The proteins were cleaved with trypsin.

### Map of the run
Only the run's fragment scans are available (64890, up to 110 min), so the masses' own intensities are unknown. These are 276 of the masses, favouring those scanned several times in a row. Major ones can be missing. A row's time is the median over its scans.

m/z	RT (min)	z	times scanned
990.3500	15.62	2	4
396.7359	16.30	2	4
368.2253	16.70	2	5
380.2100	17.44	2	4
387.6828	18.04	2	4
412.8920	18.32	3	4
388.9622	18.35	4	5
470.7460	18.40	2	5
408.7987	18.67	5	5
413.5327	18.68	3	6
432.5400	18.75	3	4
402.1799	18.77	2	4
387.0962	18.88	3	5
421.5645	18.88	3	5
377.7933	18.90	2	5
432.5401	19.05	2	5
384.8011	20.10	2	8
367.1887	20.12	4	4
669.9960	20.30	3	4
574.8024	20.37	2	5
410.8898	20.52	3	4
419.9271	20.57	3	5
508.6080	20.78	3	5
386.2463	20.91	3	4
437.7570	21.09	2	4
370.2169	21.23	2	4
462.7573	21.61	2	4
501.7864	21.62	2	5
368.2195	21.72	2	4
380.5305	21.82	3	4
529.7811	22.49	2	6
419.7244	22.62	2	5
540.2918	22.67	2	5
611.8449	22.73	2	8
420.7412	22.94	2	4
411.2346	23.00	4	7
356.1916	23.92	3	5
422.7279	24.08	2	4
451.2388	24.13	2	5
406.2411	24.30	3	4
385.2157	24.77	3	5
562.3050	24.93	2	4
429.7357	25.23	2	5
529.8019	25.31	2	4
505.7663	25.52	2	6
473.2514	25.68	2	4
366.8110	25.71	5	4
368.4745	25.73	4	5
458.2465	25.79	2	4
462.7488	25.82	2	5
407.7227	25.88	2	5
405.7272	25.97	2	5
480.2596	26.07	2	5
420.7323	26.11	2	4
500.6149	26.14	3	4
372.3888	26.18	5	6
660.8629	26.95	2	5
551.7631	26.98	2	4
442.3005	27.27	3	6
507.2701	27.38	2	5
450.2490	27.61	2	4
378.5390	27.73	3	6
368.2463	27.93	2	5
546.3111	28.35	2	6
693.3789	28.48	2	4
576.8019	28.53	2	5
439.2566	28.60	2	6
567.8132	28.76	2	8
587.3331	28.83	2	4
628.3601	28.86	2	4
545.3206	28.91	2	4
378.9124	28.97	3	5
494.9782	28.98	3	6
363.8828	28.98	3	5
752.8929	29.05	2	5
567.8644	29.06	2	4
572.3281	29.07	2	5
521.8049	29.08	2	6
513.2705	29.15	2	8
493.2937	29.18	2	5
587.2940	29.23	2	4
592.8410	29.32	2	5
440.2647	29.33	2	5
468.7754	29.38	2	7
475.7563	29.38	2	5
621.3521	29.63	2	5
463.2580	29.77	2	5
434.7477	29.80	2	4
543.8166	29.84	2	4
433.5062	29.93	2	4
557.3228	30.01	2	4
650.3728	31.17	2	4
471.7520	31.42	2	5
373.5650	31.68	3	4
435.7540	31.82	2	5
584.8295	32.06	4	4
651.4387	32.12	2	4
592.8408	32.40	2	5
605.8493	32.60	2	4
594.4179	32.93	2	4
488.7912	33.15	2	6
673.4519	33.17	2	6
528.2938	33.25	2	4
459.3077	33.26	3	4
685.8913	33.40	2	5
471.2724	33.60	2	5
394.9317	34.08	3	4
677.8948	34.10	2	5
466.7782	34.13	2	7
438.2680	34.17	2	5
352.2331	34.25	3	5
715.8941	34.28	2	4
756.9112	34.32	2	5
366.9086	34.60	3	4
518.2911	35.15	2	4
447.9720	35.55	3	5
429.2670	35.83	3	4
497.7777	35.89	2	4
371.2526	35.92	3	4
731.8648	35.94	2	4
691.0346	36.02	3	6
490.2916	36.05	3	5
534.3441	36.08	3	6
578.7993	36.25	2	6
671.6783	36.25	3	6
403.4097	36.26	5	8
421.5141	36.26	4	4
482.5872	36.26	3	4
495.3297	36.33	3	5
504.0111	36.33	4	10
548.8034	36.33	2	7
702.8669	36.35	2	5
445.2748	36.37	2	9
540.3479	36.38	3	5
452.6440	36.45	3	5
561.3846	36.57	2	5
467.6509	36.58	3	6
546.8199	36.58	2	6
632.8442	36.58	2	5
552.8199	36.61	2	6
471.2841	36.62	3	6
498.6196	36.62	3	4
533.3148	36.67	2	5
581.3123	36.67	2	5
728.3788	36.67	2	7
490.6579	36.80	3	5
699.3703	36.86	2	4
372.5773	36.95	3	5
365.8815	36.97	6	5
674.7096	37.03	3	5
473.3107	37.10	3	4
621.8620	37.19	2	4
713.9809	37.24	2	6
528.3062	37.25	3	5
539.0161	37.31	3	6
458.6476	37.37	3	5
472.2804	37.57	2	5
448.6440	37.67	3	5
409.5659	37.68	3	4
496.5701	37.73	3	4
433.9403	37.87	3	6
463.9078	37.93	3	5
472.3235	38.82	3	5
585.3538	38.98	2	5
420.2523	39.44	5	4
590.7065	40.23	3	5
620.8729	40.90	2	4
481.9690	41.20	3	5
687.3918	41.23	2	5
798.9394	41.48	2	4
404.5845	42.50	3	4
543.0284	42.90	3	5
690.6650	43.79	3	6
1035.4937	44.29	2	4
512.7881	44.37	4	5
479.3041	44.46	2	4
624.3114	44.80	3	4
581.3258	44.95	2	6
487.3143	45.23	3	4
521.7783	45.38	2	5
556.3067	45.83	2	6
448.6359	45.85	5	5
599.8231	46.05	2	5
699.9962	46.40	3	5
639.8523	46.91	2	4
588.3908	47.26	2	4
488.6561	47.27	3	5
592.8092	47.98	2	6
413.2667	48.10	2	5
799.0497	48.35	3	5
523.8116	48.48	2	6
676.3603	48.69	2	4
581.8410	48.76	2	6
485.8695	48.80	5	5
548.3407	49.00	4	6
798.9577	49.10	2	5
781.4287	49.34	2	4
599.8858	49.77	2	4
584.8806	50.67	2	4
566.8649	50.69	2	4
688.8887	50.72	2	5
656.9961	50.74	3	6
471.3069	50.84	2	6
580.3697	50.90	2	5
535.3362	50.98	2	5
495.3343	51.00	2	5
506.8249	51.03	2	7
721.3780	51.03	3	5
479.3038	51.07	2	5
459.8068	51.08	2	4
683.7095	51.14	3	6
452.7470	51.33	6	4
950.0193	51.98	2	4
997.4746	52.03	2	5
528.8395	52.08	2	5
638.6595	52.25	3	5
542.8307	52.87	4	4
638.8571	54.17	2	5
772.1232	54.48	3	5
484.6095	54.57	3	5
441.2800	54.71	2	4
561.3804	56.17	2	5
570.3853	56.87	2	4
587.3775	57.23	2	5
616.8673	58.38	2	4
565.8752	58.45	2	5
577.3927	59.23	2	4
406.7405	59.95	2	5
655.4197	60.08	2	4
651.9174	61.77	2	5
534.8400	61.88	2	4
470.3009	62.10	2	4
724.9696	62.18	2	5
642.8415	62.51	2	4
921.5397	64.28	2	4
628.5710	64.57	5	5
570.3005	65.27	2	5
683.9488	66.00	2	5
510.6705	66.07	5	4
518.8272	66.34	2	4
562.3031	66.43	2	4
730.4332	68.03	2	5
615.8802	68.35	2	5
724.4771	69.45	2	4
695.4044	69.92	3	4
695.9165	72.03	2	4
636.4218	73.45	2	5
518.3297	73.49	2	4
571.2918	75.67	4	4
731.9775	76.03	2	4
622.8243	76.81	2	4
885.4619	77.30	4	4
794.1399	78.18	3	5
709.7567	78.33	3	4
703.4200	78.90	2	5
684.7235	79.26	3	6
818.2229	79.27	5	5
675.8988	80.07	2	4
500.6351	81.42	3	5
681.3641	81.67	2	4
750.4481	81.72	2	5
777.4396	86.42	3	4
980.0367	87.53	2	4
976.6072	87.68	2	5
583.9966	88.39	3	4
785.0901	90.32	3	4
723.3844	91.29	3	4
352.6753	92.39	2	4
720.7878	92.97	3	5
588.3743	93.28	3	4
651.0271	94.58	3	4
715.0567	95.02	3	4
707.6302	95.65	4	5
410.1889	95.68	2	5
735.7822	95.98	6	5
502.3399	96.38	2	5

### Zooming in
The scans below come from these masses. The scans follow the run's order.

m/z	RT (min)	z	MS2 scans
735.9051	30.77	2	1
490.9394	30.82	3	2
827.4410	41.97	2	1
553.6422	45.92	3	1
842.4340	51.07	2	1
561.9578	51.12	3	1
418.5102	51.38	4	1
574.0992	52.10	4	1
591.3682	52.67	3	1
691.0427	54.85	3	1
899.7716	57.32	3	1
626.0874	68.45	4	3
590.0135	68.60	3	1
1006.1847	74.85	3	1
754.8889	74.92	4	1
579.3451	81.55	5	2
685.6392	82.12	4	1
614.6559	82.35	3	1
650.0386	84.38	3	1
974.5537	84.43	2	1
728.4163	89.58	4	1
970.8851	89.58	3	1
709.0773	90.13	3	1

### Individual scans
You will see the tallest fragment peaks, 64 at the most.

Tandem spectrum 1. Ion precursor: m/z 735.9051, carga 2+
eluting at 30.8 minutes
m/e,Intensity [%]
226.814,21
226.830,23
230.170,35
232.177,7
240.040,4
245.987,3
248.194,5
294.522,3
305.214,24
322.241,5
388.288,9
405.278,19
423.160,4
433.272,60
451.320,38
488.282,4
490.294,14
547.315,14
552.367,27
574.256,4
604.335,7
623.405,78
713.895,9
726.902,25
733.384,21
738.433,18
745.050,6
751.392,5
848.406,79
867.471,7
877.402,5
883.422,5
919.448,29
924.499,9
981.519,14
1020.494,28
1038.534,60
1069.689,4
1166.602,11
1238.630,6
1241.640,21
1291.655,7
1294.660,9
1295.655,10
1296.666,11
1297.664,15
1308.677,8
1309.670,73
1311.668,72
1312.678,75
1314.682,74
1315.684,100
Marked peaks: 305.214 intact tag, 405.278 a1, 433.272 b1, 451.320 y1, 490.294 b2, 547.315 b3, 552.367 y2, 604.335 b4, 623.405 y3, 726.902 p-H2O(2+), 733.384 b5, 738.433 y4, 848.406 b6, 867.471 y5, 919.448 b7, 924.499 y6, 981.519 y7, 1020.494 b8, 1038.534 y8
Proposed sequence: (tmtpro)-QGGGEDATK(tmtpro) [almost certain]

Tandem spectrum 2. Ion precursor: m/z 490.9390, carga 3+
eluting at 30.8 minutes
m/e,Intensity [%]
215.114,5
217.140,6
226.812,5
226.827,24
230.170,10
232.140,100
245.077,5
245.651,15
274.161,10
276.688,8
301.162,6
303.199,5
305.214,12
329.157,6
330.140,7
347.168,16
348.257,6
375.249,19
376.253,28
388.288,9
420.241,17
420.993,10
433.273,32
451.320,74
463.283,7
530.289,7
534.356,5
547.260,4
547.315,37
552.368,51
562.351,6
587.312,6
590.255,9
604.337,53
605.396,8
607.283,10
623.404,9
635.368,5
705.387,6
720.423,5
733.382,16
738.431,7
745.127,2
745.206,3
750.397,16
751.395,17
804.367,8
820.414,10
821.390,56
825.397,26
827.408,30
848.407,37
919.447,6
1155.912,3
The same neutral mass as scan 1, at another charge and at about the same time. Shared peaks include scan 1's b4, b5, b6, b7, y1, y2, y3 and y4.
Marked peaks: 245.077 int(ED), 276.688 y2(2+), 303.199 y3-H2O(2+), 305.214 intact tag, 433.273 b1, 451.320 y1, 530.289 b3-NH3, 534.356 y2-H2O, 547.315 b3, 552.368 y2, 587.312 b4-NH3, 604.337 b4, 605.396 y3-H2O, 623.404 y3, 705.387 a5, 720.423 y4-H2O, 733.382 b5, 738.431 y4, 820.414 a6, 848.407 b6, 919.447 b7
Proposed sequence: (tmtpro)-QGGGEDATK(tmtpro) [almost certain]

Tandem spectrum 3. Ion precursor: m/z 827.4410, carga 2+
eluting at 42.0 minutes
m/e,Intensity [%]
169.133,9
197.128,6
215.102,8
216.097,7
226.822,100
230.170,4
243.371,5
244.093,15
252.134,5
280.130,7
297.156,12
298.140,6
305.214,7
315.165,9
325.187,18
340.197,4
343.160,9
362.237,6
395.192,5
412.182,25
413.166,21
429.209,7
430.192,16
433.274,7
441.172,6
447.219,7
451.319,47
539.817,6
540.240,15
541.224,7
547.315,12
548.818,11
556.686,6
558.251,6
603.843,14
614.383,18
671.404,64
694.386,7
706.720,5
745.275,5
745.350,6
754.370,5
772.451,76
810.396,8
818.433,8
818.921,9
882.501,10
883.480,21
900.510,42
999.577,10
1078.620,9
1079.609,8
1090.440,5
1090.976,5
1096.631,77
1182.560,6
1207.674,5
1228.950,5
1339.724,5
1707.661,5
Marked peaks: 169.133 int(PV-CO), 197.128 int(PV), 215.102 int(VD), 216.097 b2, 244.093 int(DQ), 297.156 b3-H2O, 298.140 b3-NH3, 305.214 intact tag, 315.165 b3, 325.187 int(QPV), 343.160 int(VDQ), 412.182 b4-H2O, 413.166 b4-NH3, 430.192 b4, 451.319 y1, 539.817 y7-H2O(2+), 540.240 b5-H2O, 541.224 b5-NH3, 548.818 y7(2+), 558.251 b5, 603.843 y8-H2O(2+), 614.383 y2, 671.404 y3, 754.370 b7, 772.451 y4, 818.433 p-H2O(2+), 818.921 p-NH3(2+), 882.501 y5-H2O, 883.480 y5-NH3, 900.510 y5, 999.577 y6, 1078.620 y7-H2O, 1079.609 y7-NH3, 1096.631 y7, 1339.724 y9
Proposed sequence: QSVDQPVQTGYK(tmtpro) [almost certain]

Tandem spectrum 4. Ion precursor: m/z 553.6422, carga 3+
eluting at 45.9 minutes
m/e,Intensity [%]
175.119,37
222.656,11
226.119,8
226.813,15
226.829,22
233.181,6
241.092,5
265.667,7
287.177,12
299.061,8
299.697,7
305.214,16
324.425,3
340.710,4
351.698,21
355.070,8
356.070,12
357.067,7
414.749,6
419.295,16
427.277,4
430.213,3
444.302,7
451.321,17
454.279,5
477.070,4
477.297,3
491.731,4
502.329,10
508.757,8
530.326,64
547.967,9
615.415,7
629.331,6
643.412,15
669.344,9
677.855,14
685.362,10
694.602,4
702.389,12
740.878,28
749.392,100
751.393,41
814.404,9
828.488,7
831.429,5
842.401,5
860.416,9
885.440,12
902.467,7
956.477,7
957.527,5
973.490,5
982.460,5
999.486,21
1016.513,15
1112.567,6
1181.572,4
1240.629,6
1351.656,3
Marked peaks: 175.119 y1, 222.656 y3(2+), 287.177 y4(2+), 305.214 intact tag, 351.698 y5(2+), 427.277 y3-NH3, 444.302 y3, 502.329 a2, 508.757 y8(2+), 530.326 b2, 547.967 p-NH3(3+), 615.415 a3, 629.331 y10(2+), 643.412 b3, 685.362 y5-NH3, 702.389 y5, 814.404 y6-NH3, 828.488 b5, 831.429 y6, 885.440 y7-NH3, 902.467 y7, 957.527 b6, 999.486 y8-NH3, 1016.513 y8, 1112.567 y9-NH3, 1240.629 y10-NH3
Proposed sequence: (tmtpro)-PQINAEEEIRR [almost certain]

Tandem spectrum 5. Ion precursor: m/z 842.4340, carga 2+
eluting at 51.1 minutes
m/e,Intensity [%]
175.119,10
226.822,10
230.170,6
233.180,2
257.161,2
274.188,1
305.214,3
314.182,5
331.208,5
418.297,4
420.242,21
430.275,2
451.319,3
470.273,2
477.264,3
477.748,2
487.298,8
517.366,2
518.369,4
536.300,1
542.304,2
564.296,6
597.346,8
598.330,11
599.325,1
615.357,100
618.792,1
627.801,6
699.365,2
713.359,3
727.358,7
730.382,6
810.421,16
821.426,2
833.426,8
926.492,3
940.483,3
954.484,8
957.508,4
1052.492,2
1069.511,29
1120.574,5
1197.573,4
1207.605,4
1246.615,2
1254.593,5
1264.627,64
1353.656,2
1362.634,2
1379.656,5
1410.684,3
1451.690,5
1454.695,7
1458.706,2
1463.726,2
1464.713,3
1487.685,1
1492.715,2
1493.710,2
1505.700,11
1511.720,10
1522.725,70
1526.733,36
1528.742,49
Marked peaks: 175.119 y1, 257.161 y2-NH3, 274.188 y2, 305.214 intact tag, 314.182 y3-NH3, 331.208 y3, 420.242 b1, 430.275 y4, 470.273 y5-NH3, 477.264 b2, 487.298 y5, 536.300 a3, 564.296 b3, 598.330 y6-NH3, 615.357 y6, 699.365 a4, 713.359 y7-NH3, 727.358 b4, 730.382 y7, 833.426 p-H2O(2+), 926.492 a6, 940.483 y9-NH3, 954.484 b6, 957.508 y9, 1052.492 b7-NH3, 1069.511 b7, 1120.574 y10, 1197.573 b8, 1207.605 y11, 1246.615 y12-H2O, 1254.593 b9, 1264.627 y12, 1353.656 b10, 1410.684 b11, 1492.715 b12-NH3, 1493.710 b12-NH3 M+1
Proposed sequence: (tmtpro)-DGSYNIDQGVGVR [almost certain]

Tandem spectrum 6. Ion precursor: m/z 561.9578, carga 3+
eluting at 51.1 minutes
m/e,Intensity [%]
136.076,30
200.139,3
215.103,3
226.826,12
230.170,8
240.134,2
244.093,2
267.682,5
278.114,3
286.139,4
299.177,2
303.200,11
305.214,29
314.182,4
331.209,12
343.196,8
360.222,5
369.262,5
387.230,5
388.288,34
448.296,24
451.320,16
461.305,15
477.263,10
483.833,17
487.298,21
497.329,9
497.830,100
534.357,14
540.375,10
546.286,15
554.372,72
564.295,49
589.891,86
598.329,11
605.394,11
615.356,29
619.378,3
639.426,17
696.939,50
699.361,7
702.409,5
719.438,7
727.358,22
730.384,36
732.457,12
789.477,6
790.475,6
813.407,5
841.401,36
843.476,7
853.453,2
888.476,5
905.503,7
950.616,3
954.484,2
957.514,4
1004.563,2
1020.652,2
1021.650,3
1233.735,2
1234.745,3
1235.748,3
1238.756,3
The same neutral mass as scan 5, at another charge and at about the same time. Recurring here: that scan's b3, b4, b6, y3, y5, y6, y7 and y9.
Marked peaks: 136.076 immonium Y, 305.214 intact tag, 314.182 y3-NH3, 331.209 y3, 477.263 b2, 487.298 y5, 546.286 b3-H2O, 564.295 b3, 598.329 y6-NH3, 615.356 y6, 699.361 a4, 727.358 b4, 730.384 y7, 813.407 a5, 841.401 b5, 843.476 y8, 954.484 b6, 957.514 y9
Proposed sequence: (tmtpro)-DGSYNIDQGVGVR [almost certain]

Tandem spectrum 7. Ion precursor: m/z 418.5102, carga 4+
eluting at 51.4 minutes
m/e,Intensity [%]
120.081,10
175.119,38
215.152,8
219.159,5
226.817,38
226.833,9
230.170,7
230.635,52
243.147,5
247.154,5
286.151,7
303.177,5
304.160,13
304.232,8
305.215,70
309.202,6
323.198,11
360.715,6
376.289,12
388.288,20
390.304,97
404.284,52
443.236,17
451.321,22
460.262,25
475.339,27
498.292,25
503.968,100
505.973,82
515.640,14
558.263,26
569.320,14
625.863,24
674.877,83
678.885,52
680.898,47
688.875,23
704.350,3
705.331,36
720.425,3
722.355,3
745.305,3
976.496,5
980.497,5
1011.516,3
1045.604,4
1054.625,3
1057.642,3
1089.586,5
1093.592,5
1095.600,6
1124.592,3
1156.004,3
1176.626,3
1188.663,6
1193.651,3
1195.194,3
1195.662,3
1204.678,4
Marked peaks: 120.081 immonium F, 175.119 y1, 230.635 y3(2+), 286.151 y2-H2O, 304.160 y2, 305.215 intact tag, 376.289 a1, 404.284 b1, 443.236 y3-NH3, 460.262 y3, 475.339 b3(2+), 558.263 y4-NH3, 569.320 y6-NH3(2+), 625.863 y7-NH3(2+), 704.350 y5-H2O, 705.331 y5-NH3, 722.355 y5
Proposed sequence: (tmtpro)-VLK(tmtpro)FDRER [almost certain]

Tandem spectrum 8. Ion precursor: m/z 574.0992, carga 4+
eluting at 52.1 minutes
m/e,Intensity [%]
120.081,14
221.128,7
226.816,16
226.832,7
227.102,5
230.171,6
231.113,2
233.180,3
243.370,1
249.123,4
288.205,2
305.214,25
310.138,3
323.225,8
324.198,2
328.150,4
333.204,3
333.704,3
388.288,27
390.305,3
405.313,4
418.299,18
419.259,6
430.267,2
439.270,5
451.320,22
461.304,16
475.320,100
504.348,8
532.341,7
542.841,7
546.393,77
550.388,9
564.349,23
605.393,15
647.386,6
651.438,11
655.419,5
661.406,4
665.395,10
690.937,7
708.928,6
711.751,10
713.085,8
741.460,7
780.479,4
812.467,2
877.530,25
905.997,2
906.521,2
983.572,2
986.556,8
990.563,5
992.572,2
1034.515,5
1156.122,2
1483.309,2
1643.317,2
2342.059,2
Marked peaks: 120.081 immonium F, 305.214 intact tag, 310.138 int(PET-H2O), 324.198 b3-H2O(2+), 328.150 int(PET), 333.204 b3(2+), 430.267 y5-H2O(2+), 439.270 y5(2+), 451.320 y1, 550.388 y2, 564.349 b2, 605.393 int(TAK(tmtpro)), 647.386 b3-H2O, 651.438 y3, 655.419 y6(2+), 665.395 b3, 690.937 y7(2+), 708.928 b7(2+), 741.460 y8(2+), 780.479 y4, 812.467 b4, 877.530 y5
Proposed sequence: MK(tmtpro)TFTAK(tmtpro)PETVK(tmtpro) [almost certain]

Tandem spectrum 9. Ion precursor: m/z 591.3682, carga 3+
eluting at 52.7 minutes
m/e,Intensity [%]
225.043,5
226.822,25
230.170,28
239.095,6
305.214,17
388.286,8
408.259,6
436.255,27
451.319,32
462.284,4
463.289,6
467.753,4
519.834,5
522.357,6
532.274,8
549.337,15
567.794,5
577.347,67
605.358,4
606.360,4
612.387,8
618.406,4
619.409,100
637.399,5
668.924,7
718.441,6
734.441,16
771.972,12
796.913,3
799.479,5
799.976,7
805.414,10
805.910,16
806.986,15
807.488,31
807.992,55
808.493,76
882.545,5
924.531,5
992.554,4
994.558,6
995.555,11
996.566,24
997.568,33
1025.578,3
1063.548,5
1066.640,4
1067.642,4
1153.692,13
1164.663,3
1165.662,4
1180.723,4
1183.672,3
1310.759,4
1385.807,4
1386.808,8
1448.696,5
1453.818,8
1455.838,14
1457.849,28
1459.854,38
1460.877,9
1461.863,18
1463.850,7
Marked peaks: 305.214 intact tag, 408.259 a1, 436.255 b1, 451.319 y1, 519.834 b4(2+), 522.357 y2, 549.337 b2, 577.347 b5(2+), 605.358 int(GK(tmtpro)D), 606.360 b3, 612.387 y6(2+), 619.409 y3, 668.924 y7(2+), 718.441 int(IGK(tmtpro)D), 734.441 y4, 1153.692 b5
Proposed sequence: (tmtpro)-MIGK(tmtpro)DPAK(tmtpro) [almost certain]

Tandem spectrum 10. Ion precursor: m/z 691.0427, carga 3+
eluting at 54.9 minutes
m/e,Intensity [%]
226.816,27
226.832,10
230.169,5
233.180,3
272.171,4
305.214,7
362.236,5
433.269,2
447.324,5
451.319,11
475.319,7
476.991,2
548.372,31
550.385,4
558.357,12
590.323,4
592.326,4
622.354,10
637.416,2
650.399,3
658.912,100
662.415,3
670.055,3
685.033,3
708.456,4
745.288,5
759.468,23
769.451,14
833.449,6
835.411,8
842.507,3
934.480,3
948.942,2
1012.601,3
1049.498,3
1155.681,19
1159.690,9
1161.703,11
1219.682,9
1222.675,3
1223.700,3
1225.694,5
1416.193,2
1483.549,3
Marked peaks: 305.214 intact tag, 433.269 b1, 451.319 y1, 550.385 y2, 637.416 y3, 685.033 p-H2O(3+), 708.456 y4, 835.411 b5, 934.480 b6, 1049.498 b7, 1219.682 y9-NH3
Proposed sequence: (tmtpro)-QQ(deam)SGEVDSNLASVK(tmtpro) [more likely than not]; (tmtpro)-Q(deam)QSGEVDSNLASVK(tmtpro) [less likely]
The peaks do not settle the modification site.

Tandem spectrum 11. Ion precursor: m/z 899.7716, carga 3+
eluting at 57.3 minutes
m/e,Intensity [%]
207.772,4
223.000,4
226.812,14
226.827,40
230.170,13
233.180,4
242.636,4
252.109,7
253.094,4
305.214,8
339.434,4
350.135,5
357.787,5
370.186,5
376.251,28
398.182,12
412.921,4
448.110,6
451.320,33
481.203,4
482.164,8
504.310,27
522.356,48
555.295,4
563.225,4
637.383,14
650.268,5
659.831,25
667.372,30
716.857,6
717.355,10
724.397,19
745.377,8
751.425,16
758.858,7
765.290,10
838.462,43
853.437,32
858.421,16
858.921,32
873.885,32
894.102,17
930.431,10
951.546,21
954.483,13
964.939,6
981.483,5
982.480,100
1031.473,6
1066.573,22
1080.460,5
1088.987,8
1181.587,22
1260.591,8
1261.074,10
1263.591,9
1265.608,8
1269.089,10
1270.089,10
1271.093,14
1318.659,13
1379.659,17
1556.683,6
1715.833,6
Marked peaks: 252.109 int(NH), 253.094 int(HD), 305.214 intact tag, 350.135 int(YGE), 376.251 b1, 398.182 int(PWN), 451.320 y1, 481.203 int(HDDL), 482.164 int(NHDD), 504.310 b2, 522.356 y2, 637.383 y3, 650.268 int(PWNHD), 659.831 y9(2+), 667.372 b3, 716.857 y10(2+), 717.355 y10(2+) M+1, 724.397 b4, 751.425 y4, 758.858 b10(2+), 765.290 int(PWNHDD), 838.462 y5, 853.437 b5, 858.421 y12(2+), 858.921 y12(2+) M+1, 873.885 b12(2+), 894.102 p-NH3(3+), 930.431 b13(2+), 951.546 y6, 954.483 a6, 964.939 b14-H2O(2+), 982.480 b6, 1066.573 y7, 1088.987 y16-NH3(2+), 1181.587 y8, 1265.608 b8, 1318.659 y9, 1379.659 b9, 1715.833 y12
Proposed sequence: (tmtpro)-AQYGEEPWNHDDLSNDAK(tmtpro) [almost certain]

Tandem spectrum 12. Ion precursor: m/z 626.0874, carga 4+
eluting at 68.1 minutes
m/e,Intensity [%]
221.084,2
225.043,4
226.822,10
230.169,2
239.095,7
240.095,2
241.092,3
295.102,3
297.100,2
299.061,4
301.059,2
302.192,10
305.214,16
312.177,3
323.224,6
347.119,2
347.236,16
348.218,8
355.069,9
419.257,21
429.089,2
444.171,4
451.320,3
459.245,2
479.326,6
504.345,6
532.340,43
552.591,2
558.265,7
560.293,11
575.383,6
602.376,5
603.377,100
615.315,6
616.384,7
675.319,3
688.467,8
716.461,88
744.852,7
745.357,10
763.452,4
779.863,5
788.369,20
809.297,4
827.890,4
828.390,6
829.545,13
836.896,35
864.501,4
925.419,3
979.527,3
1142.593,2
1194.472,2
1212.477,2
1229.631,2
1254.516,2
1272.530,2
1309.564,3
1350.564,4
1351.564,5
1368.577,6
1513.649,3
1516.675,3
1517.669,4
Marked peaks: -
Proposed sequence: unidentified

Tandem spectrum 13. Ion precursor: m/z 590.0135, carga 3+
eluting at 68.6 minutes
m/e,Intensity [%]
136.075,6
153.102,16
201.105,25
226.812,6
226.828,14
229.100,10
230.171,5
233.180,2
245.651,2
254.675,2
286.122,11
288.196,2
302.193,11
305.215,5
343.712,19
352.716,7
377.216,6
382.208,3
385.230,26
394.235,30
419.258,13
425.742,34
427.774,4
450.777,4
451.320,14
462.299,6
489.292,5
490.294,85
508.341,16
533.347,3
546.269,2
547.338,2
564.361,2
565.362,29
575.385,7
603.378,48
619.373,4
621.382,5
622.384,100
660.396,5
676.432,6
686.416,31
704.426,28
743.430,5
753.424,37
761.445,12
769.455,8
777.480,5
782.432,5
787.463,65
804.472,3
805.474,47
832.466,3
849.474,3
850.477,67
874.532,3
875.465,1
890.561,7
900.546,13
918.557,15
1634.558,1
Marked peaks: 201.105 int(PM-CO), 229.100 int(PM), 254.675 y2(2+), 286.122 int(PMG), 305.215 intact tag, 377.216 y5(2+), 419.258 b1, 425.742 y6(2+), 451.320 y1, 462.299 a2, 490.294 b2, 508.341 y2, 565.362 y3, 575.385 a3, 603.378 b3, 622.384 y4, 676.432 a4, 686.416 b4-H2O, 704.426 b4, 753.424 y5, 777.480 a5, 787.463 b5-H2O, 805.474 b5, 850.477 y6, 890.561 a6, 900.546 b6-H2O, 918.557 b6
Proposed sequence: (tmtpro)-NALTTLPMGGGK(tmtpro) [almost certain]

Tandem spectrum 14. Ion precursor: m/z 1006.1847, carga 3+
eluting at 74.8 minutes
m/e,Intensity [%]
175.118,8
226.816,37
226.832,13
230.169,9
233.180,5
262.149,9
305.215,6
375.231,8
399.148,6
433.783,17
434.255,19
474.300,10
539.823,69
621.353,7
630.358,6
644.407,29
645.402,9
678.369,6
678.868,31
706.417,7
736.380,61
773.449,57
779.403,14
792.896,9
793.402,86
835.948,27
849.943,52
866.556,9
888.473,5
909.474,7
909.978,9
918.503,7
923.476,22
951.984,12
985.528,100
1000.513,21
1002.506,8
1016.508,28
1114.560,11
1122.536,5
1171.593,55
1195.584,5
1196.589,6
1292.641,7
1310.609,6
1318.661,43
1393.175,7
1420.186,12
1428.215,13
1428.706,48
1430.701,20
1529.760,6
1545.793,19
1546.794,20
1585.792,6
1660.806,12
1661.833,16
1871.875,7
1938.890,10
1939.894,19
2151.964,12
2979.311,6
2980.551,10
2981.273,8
Marked peaks: 175.118 y1, 262.149 y2, 305.215 intact tag, 375.231 y3, 399.148 int(GEPD), 433.783 b2(2+), 434.255 b1, 474.300 y4, 539.823 b4(2+), 621.353 b5(2+), 644.407 y6, 678.868 b6(2+), 736.380 b7(2+), 773.449 y7, 793.402 b8(2+), 849.943 b9(2+), 866.556 b2, 888.473 y8, 923.476 b10(2+), 951.984 b11(2+), 985.528 y9, 1000.513 p-NH3(3+), 1016.508 b12(2+), 1114.560 y10, 1122.536 b14(2+), 1171.593 y11, 1318.661 y12, 1545.793 y14, 1546.794 y14 M+1, 1585.792 b8, 1660.806 y15, 1938.890 y17, 1939.894 y17 M+1
Proposed sequence: (tmtpro)-EK(tmtpro)PDYDDNLFGEPDEGIVISR [almost certain]

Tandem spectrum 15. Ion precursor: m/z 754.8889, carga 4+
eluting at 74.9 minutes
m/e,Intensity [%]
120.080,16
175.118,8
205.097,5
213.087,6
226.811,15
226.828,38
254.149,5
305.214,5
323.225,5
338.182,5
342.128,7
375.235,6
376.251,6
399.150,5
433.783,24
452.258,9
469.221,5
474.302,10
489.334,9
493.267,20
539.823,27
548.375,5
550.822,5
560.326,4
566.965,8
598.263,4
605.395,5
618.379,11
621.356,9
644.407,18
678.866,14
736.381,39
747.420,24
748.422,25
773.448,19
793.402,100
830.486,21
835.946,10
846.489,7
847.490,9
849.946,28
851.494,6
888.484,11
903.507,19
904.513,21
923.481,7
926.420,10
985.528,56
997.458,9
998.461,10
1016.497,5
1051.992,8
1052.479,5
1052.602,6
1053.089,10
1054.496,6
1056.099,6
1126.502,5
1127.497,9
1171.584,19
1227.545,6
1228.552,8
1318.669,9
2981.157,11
Same neutral mass as scan 14, in a different charge state and at about the same time. Recurring here: that scan's y3, y4, y6, y7, y8, y9, y11 and y12.
Marked peaks: 120.080 immonium F, 175.118 y1, 205.097 int(FG), 213.087 int(PD), 305.214 intact tag, 342.128 int(EPD), 375.235 y3, 399.150 int(GEPD), 433.783 b2(2+), 474.302 y4, 493.267 y9(2+), 539.823 b4(2+), 621.356 b5(2+), 644.407 y6, 678.866 b6(2+), 736.381 b7(2+), 773.448 y7, 793.402 b8(2+), 849.946 b9(2+), 888.484 y8, 923.481 b10(2+), 985.528 y9, 1016.497 b12(2+), 1171.584 y11, 1318.669 y12
Proposed sequence: (tmtpro)-EK(tmtpro)PDYDDNLFGEPDEGIVISR [almost certain]

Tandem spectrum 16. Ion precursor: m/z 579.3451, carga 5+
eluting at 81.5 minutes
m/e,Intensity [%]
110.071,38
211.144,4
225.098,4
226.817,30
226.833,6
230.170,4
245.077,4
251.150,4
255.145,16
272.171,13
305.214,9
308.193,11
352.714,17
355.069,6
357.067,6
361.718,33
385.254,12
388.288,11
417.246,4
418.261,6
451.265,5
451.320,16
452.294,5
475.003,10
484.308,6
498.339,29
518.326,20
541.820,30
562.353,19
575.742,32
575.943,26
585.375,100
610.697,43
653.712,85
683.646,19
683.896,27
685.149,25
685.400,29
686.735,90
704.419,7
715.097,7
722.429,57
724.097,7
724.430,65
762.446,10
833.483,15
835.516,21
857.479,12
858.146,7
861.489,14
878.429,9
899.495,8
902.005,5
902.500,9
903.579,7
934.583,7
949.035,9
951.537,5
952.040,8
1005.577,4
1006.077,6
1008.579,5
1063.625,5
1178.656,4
Marked peaks: 110.071 immonium H, 211.144 int(LP), 225.098 int(HS), 245.077 int(DE), 251.150 int(LH), 255.145 y2-NH3, 272.171 y2, 305.214 intact tag, 352.714 y6-H2O(2+), 361.718 y6(2+), 385.254 y3, 418.261 y7(2+), 451.265 int(LHSL), 484.308 b3(2+), 498.339 y4, 541.820 b4(2+), 562.353 int(EK(tmtpro)), 575.742 p-H2O(5+), 575.943 p-NH3(5+), 585.375 y5, 610.697 b8(3+), 653.712 b9(3+), 686.735 b10(3+), 704.419 y6-H2O, 722.429 y6, 724.430 b11(3+), 835.516 y7, 934.583 y8, 1063.625 y9, 1178.656 y10
Proposed sequence: (tmtpro)-TEK(tmtpro)DSLK(tmtpro)DEVLHSLLPR [almost certain]

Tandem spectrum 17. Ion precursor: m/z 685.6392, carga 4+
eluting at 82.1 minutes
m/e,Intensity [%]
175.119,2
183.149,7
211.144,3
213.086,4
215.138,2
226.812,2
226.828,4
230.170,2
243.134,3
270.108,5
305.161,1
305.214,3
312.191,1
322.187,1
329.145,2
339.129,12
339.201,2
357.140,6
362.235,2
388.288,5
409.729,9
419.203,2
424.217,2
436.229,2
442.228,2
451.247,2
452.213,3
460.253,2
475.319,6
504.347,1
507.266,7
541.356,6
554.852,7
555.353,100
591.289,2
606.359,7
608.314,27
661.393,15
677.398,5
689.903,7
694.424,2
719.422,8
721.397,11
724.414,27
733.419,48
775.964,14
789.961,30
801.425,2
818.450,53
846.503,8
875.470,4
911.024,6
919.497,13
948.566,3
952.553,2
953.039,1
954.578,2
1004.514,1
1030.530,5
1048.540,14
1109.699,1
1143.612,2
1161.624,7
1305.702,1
Marked peaks: 175.119 y1, 183.149 int(PI-CO), 211.144 int(PI), 213.086 int(PD), 215.138 int(IT), 243.134 int(IE), 270.108 int(PDG), 305.161 y2-NH3, 305.214 intact tag, 312.191 int(TPI), 322.187 y2, 357.140 int(PDGS), 362.235 b1, 409.729 y7(2+), 419.203 y3-NH3, 436.229 y3, 451.247 y8-H2O(2+), 460.253 y8(2+), 475.319 b2, 504.347 int(AK(tmtpro)), 507.266 y4, 555.353 b5(2+), 591.289 y5-NH3, 606.359 b3, 608.314 y5, 661.393 b7(2+), 677.398 b4, 689.903 b8(2+), 721.397 y6, 724.414 b9-H2O(2+), 733.419 b9(2+), 789.961 b10(2+), 801.425 y7-NH3, 818.450 y7, 846.503 b11(2+), 911.024 b12(2+), 919.497 y8, 953.039 b13-NH3(2+), 1030.530 y9-H2O, 1048.540 y9, 1109.699 b5, 1143.612 y10-H2O, 1161.624 y10
Proposed sequence: (tmtpro)-GLMAK(tmtpro)PDGSIIETPITANFR [almost certain]

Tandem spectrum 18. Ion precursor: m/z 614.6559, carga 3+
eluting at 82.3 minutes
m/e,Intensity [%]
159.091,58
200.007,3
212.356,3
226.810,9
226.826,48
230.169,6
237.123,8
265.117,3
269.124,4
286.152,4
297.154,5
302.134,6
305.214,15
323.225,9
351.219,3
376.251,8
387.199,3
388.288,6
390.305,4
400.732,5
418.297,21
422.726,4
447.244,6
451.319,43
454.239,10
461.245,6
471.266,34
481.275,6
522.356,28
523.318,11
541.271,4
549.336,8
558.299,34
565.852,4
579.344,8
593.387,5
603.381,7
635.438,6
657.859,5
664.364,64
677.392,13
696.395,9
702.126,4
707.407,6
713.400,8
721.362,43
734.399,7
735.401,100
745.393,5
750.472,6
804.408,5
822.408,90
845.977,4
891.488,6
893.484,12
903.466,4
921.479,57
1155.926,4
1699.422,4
Marked peaks: 159.091 immonium W, 237.123 int(TY-CO), 265.117 int(TY), 286.152 y2-NH3, 297.154 int(PAQ), 305.214 intact tag, 387.199 int(WVT), 390.305 a1, 418.297 b1, 454.239 y4-NH3, 461.245 y8(2+), 471.266 y4, 541.271 y5-NH3, 549.336 b2, 558.299 y5, 664.364 b3, 707.407 a4, 721.362 y6, 735.401 b4, 822.408 y7, 893.484 a5, 903.466 b5-H2O, 921.479 b5
Proposed sequence: (tmtpro)-LMDAWVTYSPAQR [almost certain]

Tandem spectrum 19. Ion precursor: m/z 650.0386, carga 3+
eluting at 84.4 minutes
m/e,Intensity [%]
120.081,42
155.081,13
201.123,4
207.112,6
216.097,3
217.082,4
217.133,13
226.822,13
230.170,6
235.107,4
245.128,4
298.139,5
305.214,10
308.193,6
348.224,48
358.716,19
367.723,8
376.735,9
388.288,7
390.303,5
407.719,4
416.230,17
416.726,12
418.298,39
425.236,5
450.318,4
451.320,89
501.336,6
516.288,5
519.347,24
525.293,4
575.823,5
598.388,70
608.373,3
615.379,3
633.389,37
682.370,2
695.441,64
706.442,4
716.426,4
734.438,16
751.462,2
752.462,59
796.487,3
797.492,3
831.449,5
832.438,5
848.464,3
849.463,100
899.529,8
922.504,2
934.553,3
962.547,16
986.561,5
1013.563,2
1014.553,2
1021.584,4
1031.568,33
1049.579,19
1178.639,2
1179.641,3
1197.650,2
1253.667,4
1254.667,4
Marked peaks: 120.081 immonium F, 155.081 int(GP), 201.123 int(LS), 207.112 int(SF-CO), 216.097 int(TN), 217.082 int(TD), 217.133 int(PF-CO), 235.107 int(SF), 245.128 int(PF), 305.214 intact tag, 348.224 y3(2+), 376.735 y4(2+), 390.303 a1, 418.298 b1, 451.320 y1, 501.336 b2-H2O, 519.347 b2, 598.388 y2, 615.379 b3-H2O, 633.389 b3, 695.441 y3, 706.442 a4, 716.426 b4-H2O, 734.438 b4, 752.462 y4, 831.449 b5-H2O, 832.438 b5-NH3, 849.463 b5, 899.529 y5, 934.553 a6, 962.547 b6, 986.561 y6, 1021.584 a7, 1031.568 b7-H2O, 1049.579 b7, 1178.639 b8-H2O, 1197.650 y8-NH3, 1253.667 b9, 1254.667 b9 M+1
Proposed sequence: (tmtpro)-LTNTDLSFGPFK(tmtpro) [almost certain]

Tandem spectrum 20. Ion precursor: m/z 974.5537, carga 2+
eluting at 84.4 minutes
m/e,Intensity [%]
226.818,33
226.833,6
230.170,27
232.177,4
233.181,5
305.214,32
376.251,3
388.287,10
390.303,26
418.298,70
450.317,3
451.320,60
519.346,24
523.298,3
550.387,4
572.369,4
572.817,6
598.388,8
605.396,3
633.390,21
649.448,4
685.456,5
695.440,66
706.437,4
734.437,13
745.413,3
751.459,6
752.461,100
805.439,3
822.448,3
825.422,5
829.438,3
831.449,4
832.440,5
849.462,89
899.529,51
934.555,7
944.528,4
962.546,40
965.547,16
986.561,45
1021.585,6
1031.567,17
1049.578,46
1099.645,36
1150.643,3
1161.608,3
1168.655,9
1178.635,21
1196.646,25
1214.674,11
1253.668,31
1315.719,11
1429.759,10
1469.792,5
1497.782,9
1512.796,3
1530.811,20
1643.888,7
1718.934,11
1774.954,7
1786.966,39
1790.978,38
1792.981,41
Same neutral mass as scan 19, at another charge and at about the same time. Recurring here: scan 19's b7, b9, y1, y2, y3, y4, y5 and y6.
Marked peaks: 305.214 intact tag, 390.303 a1, 418.298 b1, 451.320 y1, 519.346 b2, 598.388 y2, 605.396 a3, 633.390 b3, 695.440 y3, 706.437 a4, 734.437 b4, 752.461 y4, 831.449 b5-H2O, 832.440 b5-NH3, 849.462 b5, 899.529 y5, 934.555 a6, 944.528 b6-H2O, 962.546 b6, 965.547 p-H2O(2+), 986.561 y6, 1021.585 a7, 1031.567 b7-H2O, 1049.578 b7, 1099.645 y7, 1168.655 a8, 1178.635 b8-H2O, 1196.646 b8, 1214.674 y8, 1253.668 b9, 1315.719 y9, 1429.759 y10, 1469.792 a11, 1497.782 b11, 1512.796 y11-H2O, 1530.811 y11
Proposed sequence: (tmtpro)-LTNTDLSFGPFK(tmtpro) [almost certain]

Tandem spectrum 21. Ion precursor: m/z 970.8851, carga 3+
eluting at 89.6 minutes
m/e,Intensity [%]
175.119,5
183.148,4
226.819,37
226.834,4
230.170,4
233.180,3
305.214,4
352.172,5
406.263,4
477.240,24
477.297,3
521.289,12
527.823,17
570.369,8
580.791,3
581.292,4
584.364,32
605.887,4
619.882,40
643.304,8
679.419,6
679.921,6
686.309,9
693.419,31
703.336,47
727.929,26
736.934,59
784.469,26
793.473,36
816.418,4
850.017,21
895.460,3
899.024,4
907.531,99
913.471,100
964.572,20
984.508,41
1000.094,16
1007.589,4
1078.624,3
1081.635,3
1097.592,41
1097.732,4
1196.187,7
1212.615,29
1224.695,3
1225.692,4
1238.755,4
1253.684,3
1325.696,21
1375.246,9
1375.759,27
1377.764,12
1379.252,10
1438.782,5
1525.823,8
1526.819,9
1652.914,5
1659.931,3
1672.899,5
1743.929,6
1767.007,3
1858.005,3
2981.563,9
Marked peaks: 175.119 y1, 305.214 intact tag, 352.172 y7(2+), 406.263 b1, 477.240 y5, 477.297 b3(2+), 521.289 b2, 527.823 b4(2+), 581.292 int(PIPEGS), 584.364 b5(2+), 619.882 b6(2+), 686.309 y7-NH3, 693.419 b7(2+), 703.336 y7, 727.929 b8-H2O(2+), 736.934 b8(2+), 784.469 b9-H2O(2+), 793.473 b9(2+), 816.418 y8, 850.017 b10(2+), 895.460 y9-H2O, 899.024 b11-NH3(2+), 907.531 b11(2+), 913.471 y9, 984.508 y10, 1097.592 y11, 1212.615 y12, 1238.755 b6, 1325.696 y13, 1438.782 y14, 1525.823 y15, 1526.819 y15 M+1, 1672.899 y16, 1743.929 y17
Proposed sequence: (tmtpro)-TDK(tmtpro)TIAFSLLDLAPIPEGSSAR [almost certain]

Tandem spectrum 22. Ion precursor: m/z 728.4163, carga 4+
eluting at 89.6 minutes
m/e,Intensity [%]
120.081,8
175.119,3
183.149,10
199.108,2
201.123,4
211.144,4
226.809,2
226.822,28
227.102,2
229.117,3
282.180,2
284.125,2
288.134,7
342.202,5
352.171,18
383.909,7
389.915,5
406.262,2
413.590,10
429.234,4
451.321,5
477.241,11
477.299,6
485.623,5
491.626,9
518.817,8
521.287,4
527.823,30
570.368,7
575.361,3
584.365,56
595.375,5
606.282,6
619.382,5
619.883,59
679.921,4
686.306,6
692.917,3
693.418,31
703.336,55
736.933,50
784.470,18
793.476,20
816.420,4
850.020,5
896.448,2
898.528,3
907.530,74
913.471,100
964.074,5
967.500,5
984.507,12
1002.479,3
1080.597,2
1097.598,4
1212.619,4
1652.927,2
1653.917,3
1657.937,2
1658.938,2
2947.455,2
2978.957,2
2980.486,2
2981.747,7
Same neutral mass as scan 21, in a different charge state and at about the same time. The peaks in common include that scan's y5, y7, y7(2+), y8, y9, y10, y11 and y12.
Marked peaks: 120.081 immonium F, 175.119 y1, 183.149 int(PI-CO), 199.108 int(PE-CO), 201.123 int(SL), 211.144 int(PI), 227.102 int(PE), 229.117 int(LD), 282.180 int(LAP), 284.125 int(PEG), 342.202 int(LLD), 352.171 y7(2+), 406.262 b1, 429.234 int(SLLD), 477.241 y5, 477.299 b3(2+), 518.817 b4-H2O(2+), 521.287 b2, 527.823 b4(2+), 575.361 b5-H2O(2+), 584.365 b5(2+), 606.282 y6, 619.883 b6(2+), 686.306 y7-NH3, 693.418 b7(2+), 703.336 y7, 736.933 b8(2+), 784.470 b9-H2O(2+), 793.476 b9(2+), 816.420 y8, 850.020 b10(2+), 896.448 y9-NH3, 898.528 b11-H2O(2+), 907.530 b11(2+), 913.471 y9, 964.074 b12(2+), 984.507 y10, 1097.598 y11, 1212.619 y12
Proposed sequence: (tmtpro)-TDK(tmtpro)TIAFSLLDLAPIPEGSSAR [almost certain]

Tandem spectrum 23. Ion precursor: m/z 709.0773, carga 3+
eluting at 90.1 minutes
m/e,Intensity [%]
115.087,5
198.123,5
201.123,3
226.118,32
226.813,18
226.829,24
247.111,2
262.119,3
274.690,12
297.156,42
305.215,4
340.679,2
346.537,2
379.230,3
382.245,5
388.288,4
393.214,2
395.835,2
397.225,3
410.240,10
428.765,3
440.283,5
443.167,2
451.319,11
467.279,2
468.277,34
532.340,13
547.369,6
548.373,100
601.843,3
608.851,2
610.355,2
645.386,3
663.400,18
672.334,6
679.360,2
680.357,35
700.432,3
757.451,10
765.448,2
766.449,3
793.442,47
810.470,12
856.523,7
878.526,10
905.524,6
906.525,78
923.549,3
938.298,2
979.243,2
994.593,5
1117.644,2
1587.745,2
Marked peaks: 198.123 int(PQ-CO), 226.118 int(PQ), 274.690 y2(2+), 297.156 int(PQA), 305.215 intact tag, 397.225 y4-NH3(2+), 410.240 int(LPQA), 440.283 a1, 451.319 y1, 468.277 b1, 548.373 y2, 601.843 y8-NH3(2+), 610.355 y8(2+), 645.386 y3-H2O, 663.400 y3, 672.334 int(PQALFD), 680.357 b3, 765.448 a4, 793.442 b4, 810.470 y4, 878.526 a5, 906.525 b5, 923.549 y5, 994.593 y6
Proposed sequence: (tmtpro)-YPDLLPQALFDPK(tmtpro) [almost certain]

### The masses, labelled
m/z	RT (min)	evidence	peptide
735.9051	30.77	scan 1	(tmtpro)-QGGGEDATK(tmtpro)
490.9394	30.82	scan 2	(tmtpro)-QGGGEDATK(tmtpro)
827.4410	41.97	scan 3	QSVDQPVQTGYK(tmtpro)
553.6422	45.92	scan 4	(tmtpro)-PQINAEEEIRR
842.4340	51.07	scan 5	(tmtpro)-DGSYNIDQGVGVR
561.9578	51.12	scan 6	(tmtpro)-DGSYNIDQGVGVR
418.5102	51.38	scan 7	(tmtpro)-VLK(tmtpro)FDRER
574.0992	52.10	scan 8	MK(tmtpro)TFTAK(tmtpro)PETVK(tmtpro)
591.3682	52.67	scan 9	(tmtpro)-MIGK(tmtpro)DPAK(tmtpro)
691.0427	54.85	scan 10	(tmtpro)-QQ(deam)SGEVDSNLASVK(tmtpro) (site uncertain)
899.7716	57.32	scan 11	(tmtpro)-AQYGEEPWNHDDLSNDAK(tmtpro)
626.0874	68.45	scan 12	unknown
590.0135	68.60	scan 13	(tmtpro)-NALTTLPMGGGK(tmtpro)
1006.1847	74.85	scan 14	(tmtpro)-EK(tmtpro)PDYDDNLFGEPDEGIVISR
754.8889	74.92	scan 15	(tmtpro)-EK(tmtpro)PDYDDNLFGEPDEGIVISR
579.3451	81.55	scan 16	(tmtpro)-TEK(tmtpro)DSLK(tmtpro)DEVLHSLLPR
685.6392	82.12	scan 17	(tmtpro)-GLMAK(tmtpro)PDGSIIETPITANFR
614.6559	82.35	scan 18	(tmtpro)-LMDAWVTYSPAQR
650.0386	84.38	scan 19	(tmtpro)-LTNTDLSFGPFK(tmtpro)
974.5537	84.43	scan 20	(tmtpro)-LTNTDLSFGPFK(tmtpro)
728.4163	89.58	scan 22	(tmtpro)-TDK(tmtpro)TIAFSLLDLAPIPEGSSAR
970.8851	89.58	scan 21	(tmtpro)-TDK(tmtpro)TIAFSLLDLAPIPEGSSAR
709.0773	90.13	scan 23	(tmtpro)-YPDLLPQALFDPK(tmtpro)